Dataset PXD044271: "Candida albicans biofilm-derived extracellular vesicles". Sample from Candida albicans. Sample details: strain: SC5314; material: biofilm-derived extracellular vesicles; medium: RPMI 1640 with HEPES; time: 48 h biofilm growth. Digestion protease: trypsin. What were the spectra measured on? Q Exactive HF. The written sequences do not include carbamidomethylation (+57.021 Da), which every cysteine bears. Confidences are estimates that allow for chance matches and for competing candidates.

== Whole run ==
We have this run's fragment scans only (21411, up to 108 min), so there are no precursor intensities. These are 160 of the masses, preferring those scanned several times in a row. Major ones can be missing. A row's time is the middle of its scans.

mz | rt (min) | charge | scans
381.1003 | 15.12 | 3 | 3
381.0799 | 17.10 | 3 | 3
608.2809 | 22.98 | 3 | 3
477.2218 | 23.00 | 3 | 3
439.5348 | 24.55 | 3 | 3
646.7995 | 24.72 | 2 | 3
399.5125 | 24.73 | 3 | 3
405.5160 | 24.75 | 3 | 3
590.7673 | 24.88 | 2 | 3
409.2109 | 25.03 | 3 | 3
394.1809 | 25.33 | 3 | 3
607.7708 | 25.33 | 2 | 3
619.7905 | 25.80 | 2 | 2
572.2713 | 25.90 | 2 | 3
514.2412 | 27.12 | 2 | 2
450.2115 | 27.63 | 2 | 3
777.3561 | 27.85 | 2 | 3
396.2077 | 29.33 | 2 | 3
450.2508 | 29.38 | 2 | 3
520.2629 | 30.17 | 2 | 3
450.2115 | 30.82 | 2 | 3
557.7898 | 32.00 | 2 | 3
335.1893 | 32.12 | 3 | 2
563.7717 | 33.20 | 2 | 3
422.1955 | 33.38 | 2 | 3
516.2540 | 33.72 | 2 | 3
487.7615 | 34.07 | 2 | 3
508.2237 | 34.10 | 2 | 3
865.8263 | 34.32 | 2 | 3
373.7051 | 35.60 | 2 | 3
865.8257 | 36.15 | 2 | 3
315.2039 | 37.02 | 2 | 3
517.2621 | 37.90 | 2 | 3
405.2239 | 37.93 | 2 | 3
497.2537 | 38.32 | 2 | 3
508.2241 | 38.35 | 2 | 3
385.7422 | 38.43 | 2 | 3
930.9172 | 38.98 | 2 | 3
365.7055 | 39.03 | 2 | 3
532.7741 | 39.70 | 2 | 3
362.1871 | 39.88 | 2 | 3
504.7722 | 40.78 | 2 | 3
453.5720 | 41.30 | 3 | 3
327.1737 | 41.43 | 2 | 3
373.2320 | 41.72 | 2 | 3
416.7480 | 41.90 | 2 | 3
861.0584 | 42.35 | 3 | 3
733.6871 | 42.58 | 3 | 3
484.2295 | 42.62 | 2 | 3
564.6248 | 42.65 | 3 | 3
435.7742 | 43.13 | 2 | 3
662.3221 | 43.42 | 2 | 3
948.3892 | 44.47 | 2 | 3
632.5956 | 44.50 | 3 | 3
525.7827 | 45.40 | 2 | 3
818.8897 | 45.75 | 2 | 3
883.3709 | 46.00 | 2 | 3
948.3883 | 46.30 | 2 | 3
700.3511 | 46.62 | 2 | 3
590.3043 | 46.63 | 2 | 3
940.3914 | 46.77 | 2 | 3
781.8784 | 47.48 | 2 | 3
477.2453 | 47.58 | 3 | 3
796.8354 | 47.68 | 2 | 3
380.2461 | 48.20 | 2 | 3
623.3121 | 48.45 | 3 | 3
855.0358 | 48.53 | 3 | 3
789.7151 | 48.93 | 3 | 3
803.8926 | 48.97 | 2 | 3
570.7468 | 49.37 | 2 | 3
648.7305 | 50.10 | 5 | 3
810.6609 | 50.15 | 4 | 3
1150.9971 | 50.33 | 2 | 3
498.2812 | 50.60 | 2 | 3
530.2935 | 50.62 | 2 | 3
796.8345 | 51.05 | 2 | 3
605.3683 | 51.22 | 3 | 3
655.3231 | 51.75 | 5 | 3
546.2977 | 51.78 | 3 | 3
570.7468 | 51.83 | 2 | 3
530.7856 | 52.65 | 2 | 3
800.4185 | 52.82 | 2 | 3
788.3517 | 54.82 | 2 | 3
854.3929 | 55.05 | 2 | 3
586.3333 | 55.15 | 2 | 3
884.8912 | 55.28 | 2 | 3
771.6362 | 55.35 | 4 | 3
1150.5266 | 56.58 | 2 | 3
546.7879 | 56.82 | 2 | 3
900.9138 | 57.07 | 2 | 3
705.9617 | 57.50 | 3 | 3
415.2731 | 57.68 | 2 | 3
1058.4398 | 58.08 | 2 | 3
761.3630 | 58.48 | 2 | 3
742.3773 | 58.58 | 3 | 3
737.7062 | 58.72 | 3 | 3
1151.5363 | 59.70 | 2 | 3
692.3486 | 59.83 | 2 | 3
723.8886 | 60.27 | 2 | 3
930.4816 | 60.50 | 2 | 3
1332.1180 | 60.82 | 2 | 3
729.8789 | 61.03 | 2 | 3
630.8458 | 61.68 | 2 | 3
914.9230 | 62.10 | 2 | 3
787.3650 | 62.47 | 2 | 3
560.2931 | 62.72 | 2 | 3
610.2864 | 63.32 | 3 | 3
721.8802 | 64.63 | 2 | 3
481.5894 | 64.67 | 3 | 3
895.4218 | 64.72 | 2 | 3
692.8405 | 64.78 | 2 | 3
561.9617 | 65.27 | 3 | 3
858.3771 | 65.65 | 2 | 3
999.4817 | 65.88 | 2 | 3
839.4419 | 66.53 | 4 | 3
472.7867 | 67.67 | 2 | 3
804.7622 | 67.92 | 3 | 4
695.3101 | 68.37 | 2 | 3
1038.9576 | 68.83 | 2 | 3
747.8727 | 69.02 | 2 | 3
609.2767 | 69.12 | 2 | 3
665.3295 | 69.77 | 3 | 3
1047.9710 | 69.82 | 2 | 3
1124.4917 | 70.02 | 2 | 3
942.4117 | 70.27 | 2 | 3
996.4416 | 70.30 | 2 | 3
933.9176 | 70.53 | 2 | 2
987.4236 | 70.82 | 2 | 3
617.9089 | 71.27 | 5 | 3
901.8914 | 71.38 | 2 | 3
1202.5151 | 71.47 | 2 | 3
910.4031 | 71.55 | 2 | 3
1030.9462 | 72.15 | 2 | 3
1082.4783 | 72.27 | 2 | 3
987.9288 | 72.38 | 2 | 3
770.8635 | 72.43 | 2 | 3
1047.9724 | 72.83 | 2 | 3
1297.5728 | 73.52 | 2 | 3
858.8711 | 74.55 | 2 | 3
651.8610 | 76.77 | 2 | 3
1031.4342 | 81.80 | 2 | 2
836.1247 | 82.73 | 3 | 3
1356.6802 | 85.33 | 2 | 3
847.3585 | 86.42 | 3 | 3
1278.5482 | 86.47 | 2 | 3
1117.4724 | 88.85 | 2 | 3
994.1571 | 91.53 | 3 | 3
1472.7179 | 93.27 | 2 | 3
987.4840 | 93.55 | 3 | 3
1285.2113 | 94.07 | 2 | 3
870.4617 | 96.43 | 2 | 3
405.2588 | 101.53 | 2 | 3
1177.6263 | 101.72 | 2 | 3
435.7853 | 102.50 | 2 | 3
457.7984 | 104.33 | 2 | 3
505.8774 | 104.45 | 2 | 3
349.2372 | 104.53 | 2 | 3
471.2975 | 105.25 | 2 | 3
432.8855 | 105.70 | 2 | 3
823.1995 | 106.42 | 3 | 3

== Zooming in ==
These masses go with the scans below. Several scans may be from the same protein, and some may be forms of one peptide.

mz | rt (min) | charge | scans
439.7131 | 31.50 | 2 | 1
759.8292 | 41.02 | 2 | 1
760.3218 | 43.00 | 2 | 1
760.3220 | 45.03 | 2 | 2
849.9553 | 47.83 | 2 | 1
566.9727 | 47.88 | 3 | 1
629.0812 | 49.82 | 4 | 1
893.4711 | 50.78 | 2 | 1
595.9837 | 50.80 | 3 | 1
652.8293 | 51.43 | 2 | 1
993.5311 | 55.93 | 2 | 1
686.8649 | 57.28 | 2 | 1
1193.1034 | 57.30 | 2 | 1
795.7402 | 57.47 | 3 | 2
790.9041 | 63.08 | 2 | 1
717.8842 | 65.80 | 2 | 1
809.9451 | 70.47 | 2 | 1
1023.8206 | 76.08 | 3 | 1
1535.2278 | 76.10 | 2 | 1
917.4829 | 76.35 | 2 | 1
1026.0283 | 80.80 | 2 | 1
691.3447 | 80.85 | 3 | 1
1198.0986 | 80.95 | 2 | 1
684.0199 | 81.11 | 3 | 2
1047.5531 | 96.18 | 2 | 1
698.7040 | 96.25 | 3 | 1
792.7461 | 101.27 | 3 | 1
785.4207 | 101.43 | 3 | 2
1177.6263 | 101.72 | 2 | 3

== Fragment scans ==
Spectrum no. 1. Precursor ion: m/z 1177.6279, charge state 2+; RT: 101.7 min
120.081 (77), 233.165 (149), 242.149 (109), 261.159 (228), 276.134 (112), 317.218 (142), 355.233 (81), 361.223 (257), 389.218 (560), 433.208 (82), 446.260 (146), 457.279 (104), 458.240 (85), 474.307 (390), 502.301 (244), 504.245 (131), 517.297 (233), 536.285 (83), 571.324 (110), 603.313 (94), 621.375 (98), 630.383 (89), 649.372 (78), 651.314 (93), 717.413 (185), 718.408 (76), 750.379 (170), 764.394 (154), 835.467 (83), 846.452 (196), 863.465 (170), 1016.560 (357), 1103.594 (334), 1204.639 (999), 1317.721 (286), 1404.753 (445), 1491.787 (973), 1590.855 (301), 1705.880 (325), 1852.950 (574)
Top candidate: IFAGIFDVSSITSGIESLAEAVK, 99%
Protein: Cell surface mannoprotein MP65 (MP65, Q59XX2)
Matched peaks:
317.218: y3
446.260: y4
517.297: y5
630.383: y6
717.413: y7
846.452: y8
1016.560: y10
1103.594: y11
1204.639: y12
1317.721: y13
1404.753: y14
1491.787: y15
1590.855: y16
1705.880: y17
1852.950: y18
261.159: b2
389.218: b4
502.301: b5
649.372: b6
764.394: b7
863.465: b8
233.165: a2
361.223: a4
474.307: a5
621.375: a6
835.467: a8
242.149: internal AGI
276.134: internal FAG
433.208: internal GIFD
120.081: immonium F

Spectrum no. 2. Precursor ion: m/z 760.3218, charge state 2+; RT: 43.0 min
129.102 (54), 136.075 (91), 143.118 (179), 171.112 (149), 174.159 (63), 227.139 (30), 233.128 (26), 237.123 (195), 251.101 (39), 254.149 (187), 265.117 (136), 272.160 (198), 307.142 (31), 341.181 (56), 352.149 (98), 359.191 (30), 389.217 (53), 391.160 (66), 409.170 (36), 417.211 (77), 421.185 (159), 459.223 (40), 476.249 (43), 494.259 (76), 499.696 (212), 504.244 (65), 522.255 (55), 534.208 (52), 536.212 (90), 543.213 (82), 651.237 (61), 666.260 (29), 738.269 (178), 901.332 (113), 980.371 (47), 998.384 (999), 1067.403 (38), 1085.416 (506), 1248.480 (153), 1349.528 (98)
Top candidate: GITYSPYSDN[+0.9840]GGCK, 99%
Protein: Cell surface mannoprotein MP65 (MP65, Q59XX2)
Matched peaks:
307.142: y2
421.185: y4
536.212: y5
651.237: y6
738.269: y7
901.332: y8
998.384: y9
499.696: y9^2+
1085.416: y10
543.213: y10^2+
1248.480: y11
1349.528: y12
171.112: b2
272.160: b3
522.255: b5
129.102: y1-H2O
980.371: y9-H2O
1067.403: y10-H2O
534.208: y10-H2O^2+
666.260: y12-H2O^2+
254.149: b3-H2O
417.211: b4-H2O
504.244: b5-H2O
143.118: a2
494.259: a5
237.123: internal TY-CO
251.101: internal YS
265.117: internal TY
352.149: internal TYS
136.075: immonium Y

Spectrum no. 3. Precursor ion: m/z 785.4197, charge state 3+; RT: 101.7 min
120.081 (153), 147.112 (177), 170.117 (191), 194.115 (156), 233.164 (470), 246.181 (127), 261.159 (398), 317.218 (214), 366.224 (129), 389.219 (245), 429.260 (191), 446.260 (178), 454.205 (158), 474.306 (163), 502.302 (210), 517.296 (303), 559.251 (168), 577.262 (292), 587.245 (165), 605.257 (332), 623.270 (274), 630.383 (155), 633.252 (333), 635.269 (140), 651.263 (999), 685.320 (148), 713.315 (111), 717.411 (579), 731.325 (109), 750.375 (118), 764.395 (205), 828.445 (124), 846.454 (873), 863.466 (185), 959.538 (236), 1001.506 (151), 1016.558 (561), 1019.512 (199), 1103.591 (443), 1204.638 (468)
The same neutral mass as scan 1, at another charge and at about the same time. The peaks in common include that scan's y4, y5, y6, y7, y8, y10, y11 and y12.
Top candidate: IFAGIFDVSSITSGIESLAEAVK, 99%
Protein: Cell surface mannoprotein MP65 (MP65, Q59XX2)
Matched peaks:
147.112: y1
246.181: y2
317.218: y3
446.260: y4
517.296: y5
630.383: y6
717.411: y7
846.454: y8
959.538: y9
1016.558: y10
1103.591: y11
1204.638: y12
261.159: b2
389.219: b4
502.302: b5
764.395: b7
863.466: b8
828.445: y8-H2O
1019.512: b10-H2O
233.164: a2
474.306: a5
120.081: immonium F

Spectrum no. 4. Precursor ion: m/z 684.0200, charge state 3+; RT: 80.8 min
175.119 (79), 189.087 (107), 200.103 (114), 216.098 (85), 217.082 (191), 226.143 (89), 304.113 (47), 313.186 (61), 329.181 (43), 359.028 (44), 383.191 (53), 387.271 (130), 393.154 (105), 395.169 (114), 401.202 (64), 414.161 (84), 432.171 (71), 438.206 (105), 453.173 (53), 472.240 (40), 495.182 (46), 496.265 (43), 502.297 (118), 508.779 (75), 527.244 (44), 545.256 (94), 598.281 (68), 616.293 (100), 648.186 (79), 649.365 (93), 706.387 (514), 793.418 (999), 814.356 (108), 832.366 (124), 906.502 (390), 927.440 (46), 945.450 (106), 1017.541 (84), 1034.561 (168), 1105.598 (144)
Top candidate: SESQIASEIAQLSGFDVIR, 99%
Protein: Cell surface mannoprotein MP65 (MP65, Q59XX2)
Matched peaks:
175.119: y1
387.271: y3
502.297: y4
649.365: y5
706.387: y6
793.418: y7
906.502: y8
1034.561: y9
1105.598: y10
217.082: b2
304.113: b3
432.171: b4
545.256: b5
616.293: b6
832.366: b8
945.450: b9
1017.541: y9-NH3
508.779: y9-H2O^2+
414.161: b4-H2O
527.244: b5-H2O
598.281: b6-H2O
814.356: b8-H2O
927.440: b9-H2O
189.087: a2
200.103: internal AQ
216.098: internal SQ
313.186: internal QIA
329.181: internal SQI
401.202: internal IASE

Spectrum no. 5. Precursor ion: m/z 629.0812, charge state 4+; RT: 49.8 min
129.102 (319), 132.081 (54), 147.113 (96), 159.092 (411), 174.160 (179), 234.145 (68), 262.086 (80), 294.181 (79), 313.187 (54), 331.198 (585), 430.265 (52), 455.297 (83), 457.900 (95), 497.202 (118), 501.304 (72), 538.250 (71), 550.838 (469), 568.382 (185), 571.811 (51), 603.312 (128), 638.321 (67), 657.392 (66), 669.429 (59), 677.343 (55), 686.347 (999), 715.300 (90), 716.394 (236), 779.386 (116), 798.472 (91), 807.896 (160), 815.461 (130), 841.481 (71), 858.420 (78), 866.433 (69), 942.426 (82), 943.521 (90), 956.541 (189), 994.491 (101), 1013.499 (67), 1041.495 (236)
Top candidate: KNVLITETGWPSRGDSN[+0.9840]GVAVPSK, 90%
Protein: Cell surface mannoprotein MP65 (MP65, Q59XX2)
Matched peaks:
147.113: y1
234.145: y2
331.198: y3
430.265: y4
501.304: y5
657.392: y7
686.347: y14^2+
457.900: y14^3+
779.386: y15^2+
807.896: y16^2+
858.420: y17^2+
455.297: b4
568.382: b5
669.429: b6
798.472: b7
956.541: b9
571.811: b10^2+
129.102: y1-H2O
313.187: y3-H2O
677.343: y14-H2O^2+
159.092: immonium W

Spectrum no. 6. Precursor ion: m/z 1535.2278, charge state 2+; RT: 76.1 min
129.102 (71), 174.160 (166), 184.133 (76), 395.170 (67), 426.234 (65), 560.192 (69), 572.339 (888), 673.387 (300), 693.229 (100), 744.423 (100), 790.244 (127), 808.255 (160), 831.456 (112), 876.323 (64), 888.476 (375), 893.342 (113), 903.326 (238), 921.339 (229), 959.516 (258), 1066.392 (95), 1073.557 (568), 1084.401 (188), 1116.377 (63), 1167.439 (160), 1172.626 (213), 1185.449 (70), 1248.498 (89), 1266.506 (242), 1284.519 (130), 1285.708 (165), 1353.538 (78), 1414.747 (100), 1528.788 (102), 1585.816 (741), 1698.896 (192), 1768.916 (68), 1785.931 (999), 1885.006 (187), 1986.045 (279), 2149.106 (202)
Top candidate: SCGSWDDIYTVSIGNELVNAGSATPSQIK, 99%
Protein: Cell surface mannoprotein MP65 (MP65, Q59XX2)
Matched peaks:
572.339: y5
673.387: y6
744.423: y7
831.456: y8
888.476: y9
959.516: y10
1073.557: y11
1172.626: y12
1285.708: y13
1414.747: y14
1528.788: y15
1585.816: y16
1698.896: y17
1785.931: y18
1885.006: y19
1986.045: y20
2149.106: y21
693.229: b6
808.255: b7
921.339: b8
1084.401: b9
1185.449: b10
1284.519: b11
129.102: y1-H2O
1768.916: y18-NH3
560.192: b5-H2O
790.244: b7-H2O
903.326: b8-H2O
1066.392: b9-H2O
1167.439: b10-H2O
1266.506: b11-H2O
1353.538: b12-H2O
893.342: a8
426.234: internal PSQI

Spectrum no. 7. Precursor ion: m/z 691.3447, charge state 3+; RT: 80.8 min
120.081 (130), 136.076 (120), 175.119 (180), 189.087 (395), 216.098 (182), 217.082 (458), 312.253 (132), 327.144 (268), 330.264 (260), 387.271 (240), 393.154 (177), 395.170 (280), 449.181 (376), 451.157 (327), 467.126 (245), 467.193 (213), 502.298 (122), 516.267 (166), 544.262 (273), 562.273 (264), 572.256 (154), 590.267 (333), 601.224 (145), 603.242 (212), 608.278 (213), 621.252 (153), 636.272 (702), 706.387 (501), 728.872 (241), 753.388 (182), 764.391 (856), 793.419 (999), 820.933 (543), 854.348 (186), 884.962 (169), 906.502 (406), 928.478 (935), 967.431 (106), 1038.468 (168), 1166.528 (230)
Relative to scan 4, this peptide measures about 21.97 Da heavier. The peaks in common include scan 4's b2, y1, y3, y4, y6, y7 and y8. Moved by the same mass: scan 4's b8 to 854.348, b9 to 967.431.
Top candidate: SESQIASEIAQLSGFDVIR with a sodium ion in place of a proton (+21.982 Da) (unlocalised), 90%
Protein: Cell surface mannoprotein MP65 (MP65, Q59XX2)
Matched peaks:
175.119: y1
387.271: y3
502.298: y4
706.387: y6
793.419: y7
906.502: y8
728.872: y13^2+
764.391: y14^2+
820.933: y15^2+
884.962: y16^2+
928.478: y17^2+
217.082: b2
854.348: b8
967.431: b9
1038.468: b10
1166.528: b11
189.087: a2
216.098: internal SQ
120.081: immonium F

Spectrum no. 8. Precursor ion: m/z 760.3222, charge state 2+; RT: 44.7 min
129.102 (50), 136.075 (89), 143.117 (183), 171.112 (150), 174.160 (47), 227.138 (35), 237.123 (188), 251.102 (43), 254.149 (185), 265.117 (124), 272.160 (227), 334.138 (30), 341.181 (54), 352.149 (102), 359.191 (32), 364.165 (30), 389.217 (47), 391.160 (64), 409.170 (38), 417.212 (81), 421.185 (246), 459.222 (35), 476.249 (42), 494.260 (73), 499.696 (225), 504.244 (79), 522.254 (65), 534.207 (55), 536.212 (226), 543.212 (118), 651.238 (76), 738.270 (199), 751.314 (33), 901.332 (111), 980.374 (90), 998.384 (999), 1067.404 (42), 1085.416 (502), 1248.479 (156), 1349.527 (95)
Same precursor as scan 2, but 2 min later. Recurring here: that scan's y7, y8, y9, y9^2+, y10, y10^2+, y11 and y12.
Top candidate: GITYSPYSDN[+0.9840]GGCK, 99%
Protein: Cell surface mannoprotein MP65 (MP65, Q59XX2)
Matched peaks:
364.165: y3
421.185: y4
536.212: y5
651.238: y6
738.270: y7
901.332: y8
998.384: y9
499.696: y9^2+
1085.416: y10
543.212: y10^2+
1248.479: y11
1349.527: y12
171.112: b2
272.160: b3
522.254: b5
129.102: y1-H2O
980.374: y9-H2O
1067.404: y10-H2O
534.207: y10-H2O^2+
254.149: b3-H2O
417.212: b4-H2O
504.244: b5-H2O
143.117: a2
494.260: a5
751.314: parent-H2O^2+
237.123: internal TY-CO
251.102: internal YS
265.117: internal TY
334.138: internal TYS-H2O
352.149: internal TYS
136.075: immonium Y

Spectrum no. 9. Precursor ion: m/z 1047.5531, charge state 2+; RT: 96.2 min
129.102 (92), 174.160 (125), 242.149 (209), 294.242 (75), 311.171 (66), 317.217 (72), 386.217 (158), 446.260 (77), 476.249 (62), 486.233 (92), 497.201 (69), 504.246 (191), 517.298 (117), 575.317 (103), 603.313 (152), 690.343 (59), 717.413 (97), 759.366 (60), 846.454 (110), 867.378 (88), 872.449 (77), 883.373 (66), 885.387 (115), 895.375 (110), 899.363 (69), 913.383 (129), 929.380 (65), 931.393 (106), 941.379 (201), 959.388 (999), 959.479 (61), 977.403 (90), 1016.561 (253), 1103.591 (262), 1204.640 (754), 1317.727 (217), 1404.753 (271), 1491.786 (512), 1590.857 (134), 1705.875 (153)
Against scan 3, this peptide measures about 260.15 Da lighter. Shared peaks include scan 3's y3, y4, y5, y7, y8, y10, y11 and y12. Moved by the same mass: that scan's b5 to 242.149 (b3 here), b7 to 504.246 (b5 here), b8 to 603.313 (b6 here).
Top candidate: AGIFDVSSITSGIESLAEAVK, 99%
Protein: Cell surface mannoprotein MP65 (MP65, Q59XX2)
Matched peaks:
317.217: y3
446.260: y4
517.298: y5
717.413: y7
846.454: y8
1016.561: y10
1103.591: y11
1204.640: y12
1317.727: y13
1404.753: y14
1491.786: y15
1590.857: y16
1705.875: y17
242.149: b3
504.246: b5
603.313: b6
690.343: b7
129.102: y1-H2O
486.233: b5-H2O
759.366: b8-H2O
872.449: b9-H2O
476.249: a5
575.317: a6

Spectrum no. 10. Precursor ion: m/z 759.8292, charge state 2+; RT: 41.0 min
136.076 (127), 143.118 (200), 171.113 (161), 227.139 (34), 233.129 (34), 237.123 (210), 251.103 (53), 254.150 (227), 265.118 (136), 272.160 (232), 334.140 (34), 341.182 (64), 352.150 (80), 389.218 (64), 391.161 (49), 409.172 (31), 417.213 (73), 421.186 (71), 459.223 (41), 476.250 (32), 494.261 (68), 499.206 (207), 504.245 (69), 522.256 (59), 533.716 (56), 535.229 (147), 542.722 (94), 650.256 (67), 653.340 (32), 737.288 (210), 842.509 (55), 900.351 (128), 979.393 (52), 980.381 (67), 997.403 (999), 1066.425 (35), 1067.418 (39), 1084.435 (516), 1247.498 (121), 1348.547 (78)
Relative to scan 2, the neutral mass is about 0.99 Da lighter. The peaks in common include scan 2's b2, b3, b5 and y4. Moved by the same mass: scan 2's y5 to 535.229, y6 to 650.256, y7 to 737.288, y8 to 900.351, y9 to 997.403.
Top candidate: GITYSPYSDNGGCK, 99%
Protein: Cell surface mannoprotein MP65 (MP65, Q59XX2)
Matched peaks:
421.186: y4
535.229: y5
650.256: y6
737.288: y7
900.351: y8
997.403: y9
499.206: y9^2+
1084.435: y10
542.722: y10^2+
1247.498: y11
1348.547: y12
171.113: b2
272.160: b3
522.256: b5
979.393: y9-H2O
980.381: y9-NH3
1066.425: y10-H2O
1067.418: y10-NH3
533.716: y10-H2O^2+
254.150: b3-H2O
417.213: b4-H2O
504.245: b5-H2O
143.118: a2
494.261: a5
237.123: internal TY-CO
251.103: internal YS
265.118: internal TY
334.140: internal TYS-H2O
352.150: internal TYS
136.076: immonium Y

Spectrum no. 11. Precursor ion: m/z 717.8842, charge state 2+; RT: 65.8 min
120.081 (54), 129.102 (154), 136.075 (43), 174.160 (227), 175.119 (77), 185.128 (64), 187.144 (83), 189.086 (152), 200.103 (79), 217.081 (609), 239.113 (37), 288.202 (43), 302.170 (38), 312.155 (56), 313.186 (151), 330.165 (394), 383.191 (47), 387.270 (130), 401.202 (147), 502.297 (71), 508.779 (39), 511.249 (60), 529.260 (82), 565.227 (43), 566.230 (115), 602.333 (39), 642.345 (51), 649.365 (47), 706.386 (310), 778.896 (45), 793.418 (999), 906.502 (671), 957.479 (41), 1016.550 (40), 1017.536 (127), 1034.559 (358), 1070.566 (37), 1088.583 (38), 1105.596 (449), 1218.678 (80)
Against scan 4, the neutral mass is about 615.28 Da lighter. Shared peaks include that scan's y3, y4, y5, y6, y7, y8, y9 and y10. Shifted by that mass: scan 4's b9 to 330.165 (b3 here).
Top candidate: SEIAQLSGFDVIR, 99%
Protein: Cell surface mannoprotein MP65 (MP65, Q59XX2)
Matched peaks:
175.119: y1
288.202: y2
387.270: y3
502.297: y4
649.365: y5
706.386: y6
793.418: y7
906.502: y8
1034.559: y9
1105.596: y10
1218.678: y11
217.081: b2
330.165: b3
401.202: b4
529.260: b5
642.345: b6
1016.550: y9-H2O
1017.536: y9-NH3
508.779: y9-H2O^2+
312.155: b3-H2O
383.191: b4-H2O
511.249: b5-H2O
189.086: a2
302.170: a3
185.128: internal IA
200.103: internal AQ
313.186: internal IAQ
120.081: immonium F

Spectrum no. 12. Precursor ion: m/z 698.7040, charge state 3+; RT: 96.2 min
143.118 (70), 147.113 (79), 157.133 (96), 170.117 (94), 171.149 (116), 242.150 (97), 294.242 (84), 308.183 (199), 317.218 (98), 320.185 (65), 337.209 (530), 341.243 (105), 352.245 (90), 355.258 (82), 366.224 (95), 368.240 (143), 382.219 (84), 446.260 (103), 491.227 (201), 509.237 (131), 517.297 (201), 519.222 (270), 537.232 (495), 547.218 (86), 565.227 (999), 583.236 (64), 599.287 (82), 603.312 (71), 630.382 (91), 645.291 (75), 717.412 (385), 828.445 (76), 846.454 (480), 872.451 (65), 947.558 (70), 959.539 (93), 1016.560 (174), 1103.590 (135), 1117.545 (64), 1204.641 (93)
The same neutral mass as scan 9, at another charge and at about the same time. Recurring here: scan 9's y3, y4, y5, y7, y8, y10, y11 and y12.
Top candidate: AGIFDVSSITSGIESLAEAVK, 99%
Protein: Cell surface mannoprotein MP65 (MP65, Q59XX2)
Matched peaks:
147.113: y1
317.218: y3
446.260: y4
517.297: y5
630.382: y6
717.412: y7
846.454: y8
959.539: y9
1016.560: y10
1103.590: y11
1204.641: y12
242.150: b3
603.312: b6
828.445: y8-H2O
872.451: b9-H2O
1117.545: b12-H2O

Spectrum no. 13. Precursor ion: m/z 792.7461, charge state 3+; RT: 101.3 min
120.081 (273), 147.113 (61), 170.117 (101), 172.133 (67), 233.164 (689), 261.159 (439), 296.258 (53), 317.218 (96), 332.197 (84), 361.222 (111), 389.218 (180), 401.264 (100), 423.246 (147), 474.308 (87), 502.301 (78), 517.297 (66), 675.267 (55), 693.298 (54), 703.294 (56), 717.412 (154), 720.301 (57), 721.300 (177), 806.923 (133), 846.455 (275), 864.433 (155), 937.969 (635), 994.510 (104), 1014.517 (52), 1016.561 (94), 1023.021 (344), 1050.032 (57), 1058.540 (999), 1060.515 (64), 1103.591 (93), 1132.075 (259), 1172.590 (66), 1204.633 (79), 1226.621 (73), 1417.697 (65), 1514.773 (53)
Compared with scan 1, this peptide measures about 21.98 Da heavier. Recurring here: that scan's b5, y3, y5, y7, y8, y10, y11 and y12.
Top candidate: IFAGIFDVSSITSGIESLAEAVK and a sodium ion in place of a proton (+21.982 Da), position not fixed by the fragments, 90%
Protein: Cell surface mannoprotein MP65 (MP65, Q59XX2)
Matched peaks:
147.113: y1
317.218: y3
517.297: y5
717.412: y7
846.455: y8
1016.561: y10
1103.591: y11
1204.633: y12
864.433: y17^2+
937.969: y18^2+
994.510: y19^2+
1023.021: y20^2+
1058.540: y21^2+
1132.075: y22^2+
261.159: b2
332.197: b3
389.218: b4
502.301: b5
1172.590: b11
1417.697: b14
1014.517: y20-NH3^2+
1050.032: y21-NH3^2+
233.164: a2
361.222: a4
474.308: a5
120.081: immonium F

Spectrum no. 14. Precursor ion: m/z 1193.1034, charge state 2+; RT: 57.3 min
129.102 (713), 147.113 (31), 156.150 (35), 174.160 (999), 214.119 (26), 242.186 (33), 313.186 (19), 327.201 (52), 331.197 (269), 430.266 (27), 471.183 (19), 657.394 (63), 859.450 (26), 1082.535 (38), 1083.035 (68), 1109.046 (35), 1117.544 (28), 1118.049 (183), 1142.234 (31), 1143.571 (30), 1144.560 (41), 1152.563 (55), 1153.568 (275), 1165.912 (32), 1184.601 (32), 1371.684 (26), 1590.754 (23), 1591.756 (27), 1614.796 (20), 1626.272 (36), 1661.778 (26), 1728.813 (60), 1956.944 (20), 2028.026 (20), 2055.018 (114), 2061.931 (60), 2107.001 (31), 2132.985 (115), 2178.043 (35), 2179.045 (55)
Against scan 5, the neutral mass is about 128.10 Da lighter. Recurring here: scan 5's y1, y3, y4 and y7. Moved by the same mass: scan 5's b4 to 327.201 (b3 here).
Top candidate: NVLITETGWPSRGDSN[+0.9840]GVAVPSK, 90%
Protein: Cell surface mannoprotein MP65 (MP65, Q59XX2)
Matched peaks:
147.113: y1
331.197: y3
430.266: y4
657.394: y7
859.450: y9
1371.684: y14
1614.796: y16
214.119: b2
327.201: b3
1728.813: b16
2055.018: b20
129.102: y1-H2O
313.186: y3-H2O
1184.601: parent-NH3^2+

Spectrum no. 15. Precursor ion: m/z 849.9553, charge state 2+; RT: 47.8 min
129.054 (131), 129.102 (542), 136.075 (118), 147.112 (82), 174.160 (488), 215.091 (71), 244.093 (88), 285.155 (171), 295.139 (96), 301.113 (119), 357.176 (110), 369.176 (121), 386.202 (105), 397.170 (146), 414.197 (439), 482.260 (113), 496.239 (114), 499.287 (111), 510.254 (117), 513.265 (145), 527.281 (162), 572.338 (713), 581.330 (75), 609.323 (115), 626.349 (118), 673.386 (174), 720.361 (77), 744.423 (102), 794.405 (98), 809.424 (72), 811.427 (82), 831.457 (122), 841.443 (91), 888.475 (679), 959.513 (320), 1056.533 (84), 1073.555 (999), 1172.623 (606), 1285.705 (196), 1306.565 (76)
Relative to scan 6, the neutral mass is about 1370.54 Da lighter. Shared peaks include that scan's y6, y7, y8, y9, y10, y11, y12 and y13.
Top candidate: IGNELVNAGSATPSQIK, 99%
Protein: Cell surface mannoprotein MP65 (MP65, Q59XX2)
Matched peaks:
147.112: y1
572.338: y5
673.386: y6
744.423: y7
831.457: y8
888.475: y9
959.513: y10
1073.555: y11
1172.623: y12
1285.705: y13
285.155: b3
414.197: b4
527.281: b5
626.349: b6
811.427: b8
129.102: y1-H2O
1056.533: y11-NH3
397.170: b4-NH3
510.254: b5-NH3
609.323: b6-NH3
794.405: b8-NH3
386.202: a4
499.287: a5
841.443: parent-NH3^2+
244.093: internal NE
301.113: internal GNE
357.176: internal NEL

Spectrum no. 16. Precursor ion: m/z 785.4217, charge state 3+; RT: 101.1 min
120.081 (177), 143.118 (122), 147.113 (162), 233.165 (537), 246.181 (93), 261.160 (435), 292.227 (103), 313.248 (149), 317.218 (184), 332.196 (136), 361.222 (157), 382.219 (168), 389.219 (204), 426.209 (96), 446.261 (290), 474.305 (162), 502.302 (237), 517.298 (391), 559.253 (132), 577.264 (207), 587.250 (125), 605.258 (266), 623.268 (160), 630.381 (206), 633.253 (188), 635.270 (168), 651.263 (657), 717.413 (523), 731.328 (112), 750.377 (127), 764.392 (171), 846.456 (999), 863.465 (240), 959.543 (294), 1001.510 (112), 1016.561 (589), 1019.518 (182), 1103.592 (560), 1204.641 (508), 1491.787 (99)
Same neutral mass as scan 1, at another charge. The peaks in common include that scan's y5, y6, y7, y8, y10, y11, y12 and y15.
Top candidate: IFAGIFDVSSITSGIESLAEAVK, 99%
Protein: Cell surface mannoprotein MP65 (MP65, Q59XX2)
Matched peaks:
147.113: y1
246.181: y2
317.218: y3
446.261: y4
517.298: y5
630.381: y6
717.413: y7
846.456: y8
959.543: y9
1016.561: y10
1103.592: y11
1204.641: y12
1491.787: y15
261.160: b2
332.196: b3
389.219: b4
502.302: b5
764.392: b7
863.465: b8
1019.518: b10-H2O
233.165: a2
361.222: a4
474.305: a5
120.081: immonium F

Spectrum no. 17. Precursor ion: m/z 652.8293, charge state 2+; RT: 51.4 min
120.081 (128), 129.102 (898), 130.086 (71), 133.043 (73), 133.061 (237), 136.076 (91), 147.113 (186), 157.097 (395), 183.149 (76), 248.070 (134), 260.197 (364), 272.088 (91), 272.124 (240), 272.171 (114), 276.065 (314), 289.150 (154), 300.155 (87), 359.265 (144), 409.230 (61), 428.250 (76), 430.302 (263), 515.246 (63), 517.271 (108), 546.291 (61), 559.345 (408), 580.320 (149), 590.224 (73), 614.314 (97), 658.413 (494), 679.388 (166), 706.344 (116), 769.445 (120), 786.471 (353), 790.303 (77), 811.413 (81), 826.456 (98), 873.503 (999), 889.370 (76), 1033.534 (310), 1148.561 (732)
Top candidate: GVDCSQVEAVLK, 99%
Protein: Cell surface mannoprotein MP65 (MP65, Q59XX2)
Matched peaks:
147.113: y1
260.197: y2
359.265: y3
430.302: y4
559.345: y5
658.413: y6
786.471: y7
873.503: y8
1033.534: y9
517.271: y9^2+
1148.561: y10
157.097: b2
272.124: b3
130.086: y1-NH3
769.445: y7-NH3
428.250: y8-H2O^2+
129.102: a2
248.070: internal CS
276.065: internal DC
300.155: internal VEA
133.043: immonium C(cam)

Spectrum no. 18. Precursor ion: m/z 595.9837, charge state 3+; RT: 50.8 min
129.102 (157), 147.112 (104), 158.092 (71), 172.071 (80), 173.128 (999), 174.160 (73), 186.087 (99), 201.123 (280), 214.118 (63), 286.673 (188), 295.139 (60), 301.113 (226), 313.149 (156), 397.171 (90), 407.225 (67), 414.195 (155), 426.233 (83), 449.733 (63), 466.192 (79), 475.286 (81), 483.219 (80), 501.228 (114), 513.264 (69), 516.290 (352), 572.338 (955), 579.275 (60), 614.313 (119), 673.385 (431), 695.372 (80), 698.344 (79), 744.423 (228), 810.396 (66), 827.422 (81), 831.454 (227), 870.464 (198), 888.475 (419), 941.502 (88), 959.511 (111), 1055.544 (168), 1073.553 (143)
Compared with scan 15, the neutral mass is about 87.03 Da heavier. The peaks in common include scan 15's y1, y5, y6, y7, y8, y9, y10 and y11. Moved by the same mass: that scan's b4 to 501.228 (b5 here), b5 to 614.313 (b6 here).
Top candidate: SIGNELVNAGSATPSQIK, 99%
Protein: Cell surface mannoprotein MP65 (MP65, Q59XX2)
Matched peaks:
147.112: y1
475.286: y4
572.338: y5
286.673: y5^2+
673.385: y6
744.423: y7
831.454: y8
888.475: y9
959.511: y10
1073.553: y11
201.123: b2
501.228: b5
614.313: b6
827.422: b8
129.102: y1-H2O
407.225: y8-H2O^2+
870.464: y9-H2O
941.502: y10-H2O
1055.544: y11-H2O
483.219: b5-H2O
695.372: b7-H2O
810.396: b8-NH3
173.128: a2
158.092: internal NA-CO
172.071: internal GN
186.087: internal NA
214.118: internal VN
295.139: internal PSQ-H2O
301.113: internal GNE
313.149: internal PSQ
414.195: internal IGNE
426.233: internal PSQI

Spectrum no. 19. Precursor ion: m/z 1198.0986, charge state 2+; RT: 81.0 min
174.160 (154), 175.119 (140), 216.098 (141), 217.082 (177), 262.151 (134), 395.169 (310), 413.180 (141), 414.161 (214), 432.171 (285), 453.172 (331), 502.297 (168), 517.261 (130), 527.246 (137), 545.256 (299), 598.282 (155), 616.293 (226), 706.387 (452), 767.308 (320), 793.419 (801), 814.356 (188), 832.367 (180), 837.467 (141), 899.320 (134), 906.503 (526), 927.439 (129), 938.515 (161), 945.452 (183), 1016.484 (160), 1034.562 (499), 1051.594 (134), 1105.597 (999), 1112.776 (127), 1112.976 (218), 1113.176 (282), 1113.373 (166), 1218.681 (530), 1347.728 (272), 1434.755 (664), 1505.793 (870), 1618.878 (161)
Relative to scan 4, this peptide measures about 345.14 Da heavier. Shared peaks include that scan's y1, y4, y6, y7, y8, y9 and y10.
Top candidate: GCKSESQIASEIAQLSGFDVIR, 99%
Protein: Cell surface mannoprotein MP65 (MP65, Q59XX2)
Matched peaks:
175.119: y1
502.297: y4
706.387: y6
793.419: y7
906.503: y8
1034.562: y9
1105.597: y10
1218.681: y11
1347.728: y12
1434.755: y13
1505.793: y14
1618.878: y15
216.098: internal SQ
217.082: internal SE
432.171: internal SESQ

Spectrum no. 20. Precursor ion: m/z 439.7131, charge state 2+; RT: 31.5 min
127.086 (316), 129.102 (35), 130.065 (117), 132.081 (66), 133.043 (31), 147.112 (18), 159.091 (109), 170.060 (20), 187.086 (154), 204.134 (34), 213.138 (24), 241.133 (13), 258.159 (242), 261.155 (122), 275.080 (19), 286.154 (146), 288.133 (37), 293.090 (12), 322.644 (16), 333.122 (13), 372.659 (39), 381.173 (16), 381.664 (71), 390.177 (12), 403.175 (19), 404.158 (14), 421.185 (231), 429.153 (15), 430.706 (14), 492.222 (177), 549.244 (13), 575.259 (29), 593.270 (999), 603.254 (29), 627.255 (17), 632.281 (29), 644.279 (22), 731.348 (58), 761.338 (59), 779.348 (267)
Top candidate: VWTACGGK, 99%
Protein: Cell surface mannoprotein MP65 (MP65, Q59XX2)
Matched peaks:
147.112: y1
204.134: y2
261.155: y3
421.185: y4
492.222: y5
593.270: y6
779.348: y7
390.177: y7^2+
286.154: b2
129.102: y1-H2O
403.175: y4-H2O
404.158: y4-NH3
575.259: y6-H2O
288.133: y6-H2O^2+
761.338: y7-H2O
381.173: y7-H2O^2+
381.664: y7-NH3^2+
258.159: a2
430.706: parent-H2O^2+
275.080: internal CGG
333.122: internal TAC
133.043: immonium C(cam)
159.091: immonium W

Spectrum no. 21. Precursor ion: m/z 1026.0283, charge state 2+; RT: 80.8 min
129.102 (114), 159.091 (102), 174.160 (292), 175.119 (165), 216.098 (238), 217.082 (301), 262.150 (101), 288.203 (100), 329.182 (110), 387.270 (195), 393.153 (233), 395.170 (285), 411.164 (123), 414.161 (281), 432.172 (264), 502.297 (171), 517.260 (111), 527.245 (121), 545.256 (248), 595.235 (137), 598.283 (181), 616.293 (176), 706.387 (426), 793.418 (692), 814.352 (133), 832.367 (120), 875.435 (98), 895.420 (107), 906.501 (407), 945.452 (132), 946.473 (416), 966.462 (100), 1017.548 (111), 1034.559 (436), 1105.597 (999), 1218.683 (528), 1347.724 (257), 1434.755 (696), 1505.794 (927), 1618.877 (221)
Top candidate: SESQIASEIAQLSGFDVIR isolated at M+1, 99%
Protein: Cell surface mannoprotein MP65 (MP65, Q59XX2)
Matched peaks:
175.119: y1
288.203: y2
387.270: y3
502.297: y4
706.387: y6
793.418: y7
906.501: y8
1034.559: y9
1105.597: y10
1218.683: y11
1347.724: y12
1434.755: y13
1505.794: y14
1618.877: y15
217.082: b2
432.172: b4
545.256: b5
616.293: b6
832.367: b8
945.452: b9
414.161: b4-H2O
527.245: b5-H2O
598.283: b6-H2O
814.352: b8-H2O
517.260: a5
216.098: internal SQ
329.182: internal SQI

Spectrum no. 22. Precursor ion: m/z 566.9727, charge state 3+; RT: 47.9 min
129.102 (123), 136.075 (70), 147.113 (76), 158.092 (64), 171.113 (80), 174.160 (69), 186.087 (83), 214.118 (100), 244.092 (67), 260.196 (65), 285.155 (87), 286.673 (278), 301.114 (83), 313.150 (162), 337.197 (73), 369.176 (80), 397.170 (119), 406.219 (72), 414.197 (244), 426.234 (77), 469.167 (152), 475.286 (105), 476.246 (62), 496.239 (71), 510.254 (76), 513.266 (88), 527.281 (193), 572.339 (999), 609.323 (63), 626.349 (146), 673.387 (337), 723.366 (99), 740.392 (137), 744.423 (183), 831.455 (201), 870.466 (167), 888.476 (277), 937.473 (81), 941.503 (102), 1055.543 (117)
Same neutral mass as scan 15, in a different charge state and at about the same time. Shared peaks include that scan's b5, b6, y1, y5, y6, y7, y8 and y9.
Top candidate: IGNELVNAGSATPSQIK, 99%
Protein: Cell surface mannoprotein MP65 (MP65, Q59XX2)
Matched peaks:
147.113: y1
260.196: y2
475.286: y4
572.339: y5
286.673: y5^2+
673.387: y6
337.197: y6^2+
744.423: y7
831.455: y8
888.476: y9
171.113: b2
285.155: b3
414.197: b4
527.281: b5
626.349: b6
740.392: b7
129.102: y1-H2O
870.466: y9-H2O
941.503: y10-H2O
1055.543: y11-H2O
397.170: b4-NH3
510.254: b5-NH3
609.323: b6-NH3
723.366: b7-NH3
937.473: b10-H2O
158.092: internal NA-CO
186.087: internal NA
214.118: internal VN
244.092: internal NE
301.114: internal GNE
313.150: internal PSQ
426.234: internal PSQI

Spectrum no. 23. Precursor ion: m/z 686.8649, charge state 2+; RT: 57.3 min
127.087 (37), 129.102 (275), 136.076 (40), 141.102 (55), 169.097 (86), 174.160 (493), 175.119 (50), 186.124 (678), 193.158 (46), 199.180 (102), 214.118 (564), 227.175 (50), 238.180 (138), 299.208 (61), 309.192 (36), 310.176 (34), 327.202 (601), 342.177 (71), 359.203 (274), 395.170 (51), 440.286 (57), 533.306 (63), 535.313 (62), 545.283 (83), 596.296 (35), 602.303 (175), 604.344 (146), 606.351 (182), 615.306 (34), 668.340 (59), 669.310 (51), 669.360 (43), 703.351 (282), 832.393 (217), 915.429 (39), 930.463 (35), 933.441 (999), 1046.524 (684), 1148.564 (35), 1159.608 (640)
Compared with scan 14, this peptide measures about 1012.48 Da lighter. Shared peaks include that scan's b2 and b3. Moved by the same mass: scan 14's y14 to 359.203 (y3 here).
Top candidate: NVLITETGWPSR, 99%
Protein: Cell surface mannoprotein MP65 (MP65, Q59XX2)
Matched peaks:
175.119: y1
359.203: y3
545.283: y4
602.303: y5
703.351: y6
832.393: y7
933.441: y8
1046.524: y9
1159.608: y10
214.118: b2
327.202: b3
440.286: b4
342.177: y3-NH3
915.429: y8-H2O
309.192: b3-H2O
310.176: b3-NH3
186.124: a2
299.208: a3
199.180: internal LI-CO
227.175: internal LI

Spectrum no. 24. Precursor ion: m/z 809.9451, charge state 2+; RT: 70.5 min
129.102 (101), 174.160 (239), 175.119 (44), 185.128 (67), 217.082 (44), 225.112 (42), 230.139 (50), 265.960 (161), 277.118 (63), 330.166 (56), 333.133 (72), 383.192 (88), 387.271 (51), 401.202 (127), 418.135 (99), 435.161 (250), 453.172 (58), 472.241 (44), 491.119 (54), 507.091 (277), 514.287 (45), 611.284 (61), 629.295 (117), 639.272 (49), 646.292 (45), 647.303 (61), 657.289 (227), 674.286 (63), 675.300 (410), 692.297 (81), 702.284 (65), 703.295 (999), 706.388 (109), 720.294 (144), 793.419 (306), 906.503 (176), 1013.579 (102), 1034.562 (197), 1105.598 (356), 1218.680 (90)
Against scan 11, the neutral mass is about 184.12 Da heavier. Recurring here: scan 11's y1, y3, y6, y7, y8, y9, y10 and y11. Moved by the same mass: that scan's b2 to 401.202 (b4 here), b3 to 514.287 (b5 here).
Top candidate: IASEIAQLSGFDVIR, 99%
Protein: Cell surface mannoprotein MP65 (MP65, Q59XX2)
Matched peaks:
175.119: y1
387.271: y3
706.388: y6
793.419: y7
906.503: y8
1034.562: y9
1105.598: y10
1218.680: y11
185.128: b2
401.202: b4
514.287: b5
383.192: b4-H2O
330.166: internal SEI

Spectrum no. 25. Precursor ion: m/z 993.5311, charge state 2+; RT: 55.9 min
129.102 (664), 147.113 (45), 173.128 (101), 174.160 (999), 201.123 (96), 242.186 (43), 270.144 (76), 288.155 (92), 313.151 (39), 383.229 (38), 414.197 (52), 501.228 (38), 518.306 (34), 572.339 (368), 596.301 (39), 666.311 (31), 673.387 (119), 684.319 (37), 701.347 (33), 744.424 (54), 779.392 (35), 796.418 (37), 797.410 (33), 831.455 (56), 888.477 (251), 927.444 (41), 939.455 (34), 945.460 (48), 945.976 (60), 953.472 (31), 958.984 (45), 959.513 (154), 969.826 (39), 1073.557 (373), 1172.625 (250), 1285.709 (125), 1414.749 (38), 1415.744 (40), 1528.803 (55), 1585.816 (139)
Against scan 18, the neutral mass is about 200.12 Da heavier. Recurring here: scan 18's y1, y5, y6, y7, y8, y9, y10 and y11. Shifted by that mass: that scan's b5 to 701.347 (b7 here).
Top candidate: TVSIGNELVNAGSATPSQIK, 99%
Protein: Cell surface mannoprotein MP65 (MP65, Q59XX2)
Matched peaks:
147.113: y1
572.339: y5
673.387: y6
744.424: y7
831.455: y8
888.477: y9
959.513: y10
1073.557: y11
1172.625: y12
1285.709: y13
1414.749: y14
1528.803: y15
1585.816: y16
201.123: b2
288.155: b3
701.347: b7
129.102: y1-H2O
242.186: y2-H2O
270.144: b3-H2O
383.229: b4-H2O
684.319: b7-NH3
796.418: b8-H2O
797.410: b8-NH3
173.128: a2
313.151: internal PSQ
414.197: internal IGNE
1415.744: y14 isotope

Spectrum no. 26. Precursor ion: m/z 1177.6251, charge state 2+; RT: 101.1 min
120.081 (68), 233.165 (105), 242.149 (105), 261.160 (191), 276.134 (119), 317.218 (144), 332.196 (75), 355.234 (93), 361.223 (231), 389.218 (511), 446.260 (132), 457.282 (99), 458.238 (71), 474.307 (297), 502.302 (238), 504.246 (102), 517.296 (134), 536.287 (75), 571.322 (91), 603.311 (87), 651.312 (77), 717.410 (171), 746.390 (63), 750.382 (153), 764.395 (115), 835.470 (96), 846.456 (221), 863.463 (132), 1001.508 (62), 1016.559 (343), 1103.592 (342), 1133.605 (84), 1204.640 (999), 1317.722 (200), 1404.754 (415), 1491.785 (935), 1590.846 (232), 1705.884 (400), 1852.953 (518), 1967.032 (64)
Same neutral mass as scan 3, in a different charge state. Shared peaks include that scan's y3, y4, y5, y7, y8, y10, y11 and y12.
Top candidate: IFAGIFDVSSITSGIESLAEAVK, 99%
Protein: Cell surface mannoprotein MP65 (MP65, Q59XX2)
Matched peaks:
317.218: y3
446.260: y4
517.296: y5
717.410: y7
846.456: y8
1016.559: y10
1103.592: y11
1204.640: y12
1317.722: y13
1404.754: y14
1491.785: y15
746.390: y15^2+
1590.846: y16
1705.884: y17
1852.953: y18
261.160: b2
332.196: b3
389.218: b4
502.302: b5
764.395: b7
863.463: b8
233.165: a2
361.223: a4
474.307: a5
835.470: a8
242.149: internal AGI
276.134: internal FAG
120.081: immonium F

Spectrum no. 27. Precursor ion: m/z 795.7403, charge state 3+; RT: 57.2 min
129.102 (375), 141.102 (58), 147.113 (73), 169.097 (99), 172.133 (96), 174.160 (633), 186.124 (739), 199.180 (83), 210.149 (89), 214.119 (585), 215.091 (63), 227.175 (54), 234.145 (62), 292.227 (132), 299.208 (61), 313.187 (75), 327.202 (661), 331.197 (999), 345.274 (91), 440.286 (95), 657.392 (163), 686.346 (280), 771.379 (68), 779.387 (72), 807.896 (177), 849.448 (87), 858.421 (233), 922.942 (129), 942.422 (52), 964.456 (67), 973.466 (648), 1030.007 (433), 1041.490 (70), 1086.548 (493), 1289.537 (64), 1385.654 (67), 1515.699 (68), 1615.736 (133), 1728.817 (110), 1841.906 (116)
Same neutral mass as scan 14, at another charge and at about the same time. The peaks in common include scan 14's b2, b3, b16, y1, y3 and y7.
Top candidate: NVLITETGWPSRGDSN[+0.9840]GVAVPSK, 90%
Protein: Cell surface mannoprotein MP65 (MP65, Q59XX2)
Matched peaks:
147.113: y1
234.145: y2
331.197: y3
657.392: y7
686.346: y14^2+
779.387: y15^2+
807.896: y16^2+
858.421: y17^2+
922.942: y18^2+
973.466: y19^2+
1030.007: y20^2+
1086.548: y21^2+
214.119: b2
327.202: b3
440.286: b4
1728.817: b16
129.102: y1-H2O
313.187: y3-H2O
964.456: y19-H2O^2+
186.124: a2
299.208: a3
199.180: internal LI-CO
227.175: internal LI

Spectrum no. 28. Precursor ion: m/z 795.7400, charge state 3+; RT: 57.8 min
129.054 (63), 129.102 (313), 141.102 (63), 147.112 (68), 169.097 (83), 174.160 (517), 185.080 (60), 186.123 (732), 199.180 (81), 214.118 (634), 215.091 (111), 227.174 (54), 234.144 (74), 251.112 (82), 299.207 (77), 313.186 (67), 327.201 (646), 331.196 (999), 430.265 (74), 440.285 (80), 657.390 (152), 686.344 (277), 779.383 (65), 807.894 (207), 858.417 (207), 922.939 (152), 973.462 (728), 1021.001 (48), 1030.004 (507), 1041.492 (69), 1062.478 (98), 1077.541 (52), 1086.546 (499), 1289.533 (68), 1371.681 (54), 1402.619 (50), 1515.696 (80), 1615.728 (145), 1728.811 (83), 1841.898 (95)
Same precursor as scan 27. Shared peaks include scan 27's y14^2+, y15^2+, y16^2+, y17^2+, y18^2+, y19^2+, y20^2+ and y21^2+.
Top candidate: NVLITETGWPSRGDSN[+0.9840]GVAVPSK, 90%
Protein: Cell surface mannoprotein MP65 (MP65, Q59XX2)
Matched peaks:
147.112: y1
234.144: y2
331.196: y3
430.265: y4
657.390: y7
1371.681: y14
686.344: y14^2+
779.383: y15^2+
807.894: y16^2+
858.417: y17^2+
922.939: y18^2+
973.462: y19^2+
1030.004: y20^2+
1086.546: y21^2+
214.118: b2
327.201: b3
440.285: b4
1728.811: b16
129.102: y1-H2O
313.186: y3-H2O
1021.001: y20-H2O^2+
1077.541: y21-H2O^2+
186.123: a2
299.207: a3
199.180: internal LI-CO
227.174: internal LI

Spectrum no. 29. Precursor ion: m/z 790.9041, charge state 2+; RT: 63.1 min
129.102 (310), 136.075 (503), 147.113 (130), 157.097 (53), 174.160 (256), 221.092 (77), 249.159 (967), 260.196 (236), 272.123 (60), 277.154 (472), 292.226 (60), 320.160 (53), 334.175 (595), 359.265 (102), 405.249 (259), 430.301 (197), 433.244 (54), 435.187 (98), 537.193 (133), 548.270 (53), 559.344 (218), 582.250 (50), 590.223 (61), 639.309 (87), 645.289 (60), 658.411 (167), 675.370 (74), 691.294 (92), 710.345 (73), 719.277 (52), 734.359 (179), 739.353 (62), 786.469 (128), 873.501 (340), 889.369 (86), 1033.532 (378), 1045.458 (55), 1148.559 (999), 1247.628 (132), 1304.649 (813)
Against scan 17, this peptide measures about 276.15 Da heavier. The peaks in common include that scan's y3, y4, y5, y6, y7, y8, y9 and y10. Moved by the same mass: that scan's b2 to 433.244 (b4 here), b3 to 548.270 (b5 here).
Top candidate: LYGVDCSQVEAVLK, 99%
Protein: Cell surface mannoprotein MP65 (MP65, Q59XX2)
Matched peaks:
147.113: y1
260.196: y2
359.265: y3
430.301: y4
559.344: y5
658.411: y6
786.469: y7
873.501: y8
1033.532: y9
1148.559: y10
1247.628: y11
1304.649: y12
734.359: y13^2+
277.154: b2
334.175: b3
433.244: b4
548.270: b5
129.102: y1-H2O
249.159: a2
405.249: a4
157.097: internal GV
221.092: internal YG
272.123: internal GVD
320.160: internal YGV
435.187: internal YGVD
136.075: immonium Y

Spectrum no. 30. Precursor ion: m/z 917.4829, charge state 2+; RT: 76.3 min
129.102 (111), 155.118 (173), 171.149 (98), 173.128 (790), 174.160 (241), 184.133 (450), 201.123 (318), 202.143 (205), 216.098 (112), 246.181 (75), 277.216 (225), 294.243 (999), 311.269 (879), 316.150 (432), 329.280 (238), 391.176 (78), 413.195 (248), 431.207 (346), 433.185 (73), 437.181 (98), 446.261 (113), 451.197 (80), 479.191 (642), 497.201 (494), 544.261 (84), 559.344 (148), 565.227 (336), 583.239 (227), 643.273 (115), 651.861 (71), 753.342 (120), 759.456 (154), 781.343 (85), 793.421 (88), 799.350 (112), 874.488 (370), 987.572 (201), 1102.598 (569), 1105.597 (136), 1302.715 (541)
Top candidate: SQIASEIAQLSGFDVIR, 25%
Protein: Cell surface mannoprotein MP65 (MP65, Q59XX2), if the peptide is right
Matched peaks:
793.421: y7
1105.597: y10
216.098: b2

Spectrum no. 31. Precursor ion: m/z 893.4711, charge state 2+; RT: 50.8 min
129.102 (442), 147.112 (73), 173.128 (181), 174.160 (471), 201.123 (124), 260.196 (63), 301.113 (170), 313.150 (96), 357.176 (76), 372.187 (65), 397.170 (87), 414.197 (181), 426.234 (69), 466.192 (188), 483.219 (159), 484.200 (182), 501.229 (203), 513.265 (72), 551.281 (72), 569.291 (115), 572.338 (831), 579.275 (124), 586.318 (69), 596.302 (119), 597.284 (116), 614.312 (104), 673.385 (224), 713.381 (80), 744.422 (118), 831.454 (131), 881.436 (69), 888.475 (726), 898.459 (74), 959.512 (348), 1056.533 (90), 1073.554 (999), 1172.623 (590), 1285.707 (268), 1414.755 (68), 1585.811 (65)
The same neutral mass as scan 18, in a different charge state and at about the same time. Recurring here: scan 18's y1, y5, y6, y7, y8, y9, y10 and y11.
Top candidate: SIGNELVNAGSATPSQIK, 99%
Protein: Cell surface mannoprotein MP65 (MP65, Q59XX2)
Matched peaks:
147.112: y1
260.196: y2
572.338: y5
673.385: y6
744.422: y7
831.454: y8
888.475: y9
959.512: y10
1073.554: y11
1172.623: y12
1285.707: y13
1414.755: y14
1585.811: y16
201.123: b2
372.187: b4
501.229: b5
614.312: b6
713.381: b7
898.459: b9
129.102: y1-H2O
1056.533: y11-NH3
483.219: b5-H2O
484.200: b5-NH3
596.302: b6-H2O
597.284: b6-NH3
881.436: b9-NH3
173.128: a2
586.318: a6
301.113: internal GNE
313.150: internal PSQ
357.176: internal NEL
414.197: internal IGNE
426.234: internal PSQI

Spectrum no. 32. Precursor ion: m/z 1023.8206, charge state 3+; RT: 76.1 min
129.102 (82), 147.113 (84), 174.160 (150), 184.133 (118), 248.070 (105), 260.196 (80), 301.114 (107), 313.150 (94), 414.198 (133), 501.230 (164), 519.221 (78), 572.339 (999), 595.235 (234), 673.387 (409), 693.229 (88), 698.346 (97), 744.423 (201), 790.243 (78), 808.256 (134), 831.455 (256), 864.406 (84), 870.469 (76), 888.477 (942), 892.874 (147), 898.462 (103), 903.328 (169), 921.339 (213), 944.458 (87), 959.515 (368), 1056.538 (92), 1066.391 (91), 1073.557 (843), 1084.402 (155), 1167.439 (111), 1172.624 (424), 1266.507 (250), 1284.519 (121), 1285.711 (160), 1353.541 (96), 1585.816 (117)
The same neutral mass as scan 6, in a different charge state and at about the same time. Recurring here: scan 6's y7, y8, y9, y10, y11, y12, y13 and y16.
Top candidate: SCGSWDDIYTVSIGNELVNAGSATPSQIK, 99%
Protein: Cell surface mannoprotein MP65 (MP65, Q59XX2)
Matched peaks:
147.113: y1
260.196: y2
572.339: y5
673.387: y6
744.423: y7
831.455: y8
888.477: y9
959.515: y10
1073.557: y11
1172.624: y12
1285.711: y13
1585.816: y16
248.070: b2
693.229: b6
808.256: b7
921.339: b8
1084.402: b9
1284.519: b11
129.102: y1-H2O
870.469: y9-H2O
1056.538: y11-NH3
790.243: b7-H2O
903.328: b8-H2O
1066.391: b9-H2O
1167.439: b10-H2O
1266.507: b11-H2O
1353.541: b12-H2O
301.114: internal GNE
313.150: internal PSQ
414.198: internal IGNE

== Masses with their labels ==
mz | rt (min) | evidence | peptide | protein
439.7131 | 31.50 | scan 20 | VWTACGGK | MP65
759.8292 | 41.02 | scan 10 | GITYSPYSDNGGCK | MP65
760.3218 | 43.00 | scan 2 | GITYSPYSDN[+0.9840]GGCK | MP65
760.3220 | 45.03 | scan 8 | GITYSPYSDN[+0.9840]GGCK | MP65
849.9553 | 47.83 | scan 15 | IGNELVNAGSATPSQIK | MP65
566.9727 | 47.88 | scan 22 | IGNELVNAGSATPSQIK | MP65
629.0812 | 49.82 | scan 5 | KNVLITETGWPSRGDSN[+0.9840]GVAVPSK | MP65
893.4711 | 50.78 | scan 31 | SIGNELVNAGSATPSQIK | MP65
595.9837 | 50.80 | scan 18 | SIGNELVNAGSATPSQIK | MP65
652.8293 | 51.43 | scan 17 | GVDCSQVEAVLK | MP65
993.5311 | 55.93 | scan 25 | TVSIGNELVNAGSATPSQIK | MP65
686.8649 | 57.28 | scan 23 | NVLITETGWPSR | MP65
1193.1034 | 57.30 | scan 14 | NVLITETGWPSRGDSN[+0.9840]GVAVPSK | MP65
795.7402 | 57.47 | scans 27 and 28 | NVLITETGWPSRGDSN[+0.9840]GVAVPSK | MP65
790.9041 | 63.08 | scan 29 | LYGVDCSQVEAVLK | MP65
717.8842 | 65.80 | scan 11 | SEIAQLSGFDVIR | MP65
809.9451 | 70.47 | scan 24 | IASEIAQLSGFDVIR | MP65
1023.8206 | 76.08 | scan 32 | SCGSWDDIYTVSIGNELVNAGSATPSQIK | MP65
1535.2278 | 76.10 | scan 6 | SCGSWDDIYTVSIGNELVNAGSATPSQIK | MP65
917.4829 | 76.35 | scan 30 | SQIASEIAQLSGFDVIR (only a guess) | MP65, if the peptide is right
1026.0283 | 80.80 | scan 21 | SESQIASEIAQLSGFDVIR isolated at M+1 | MP65
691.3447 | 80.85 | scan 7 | SESQIASEIAQLSGFDVIR + a sodium ion in place of a proton (+21.982 Da) (site open) | MP65
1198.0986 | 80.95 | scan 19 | GCKSESQIASEIAQLSGFDVIR | MP65
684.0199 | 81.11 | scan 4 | SESQIASEIAQLSGFDVIR | MP65
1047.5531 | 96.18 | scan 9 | AGIFDVSSITSGIESLAEAVK | MP65
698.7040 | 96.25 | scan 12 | AGIFDVSSITSGIESLAEAVK | MP65
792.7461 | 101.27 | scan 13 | IFAGIFDVSSITSGIESLAEAVK plus a sodium ion in place of a proton (+21.982 Da), site not determined | MP65
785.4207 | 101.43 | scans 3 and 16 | IFAGIFDVSSITSGIESLAEAVK | MP65
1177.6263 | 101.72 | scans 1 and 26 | IFAGIFDVSSITSGIESLAEAVK | MP65

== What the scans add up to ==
- Scans 1, 2, 3, 4, 5, 6, 7, 8, 9, 10, 11, 12, 13, 14, 15, 16, 17, 18, 19, 20, 21, 22, 23, 24, 25, 26, 27, 28, 29, 31 and 32: 17 peptides of Cell surface mannoprotein MP65 (MP65, Q59XX2). These scans cover residues 128-174, 182-233 and 302-333 of its 378 residues. Scan 30 may belong here too.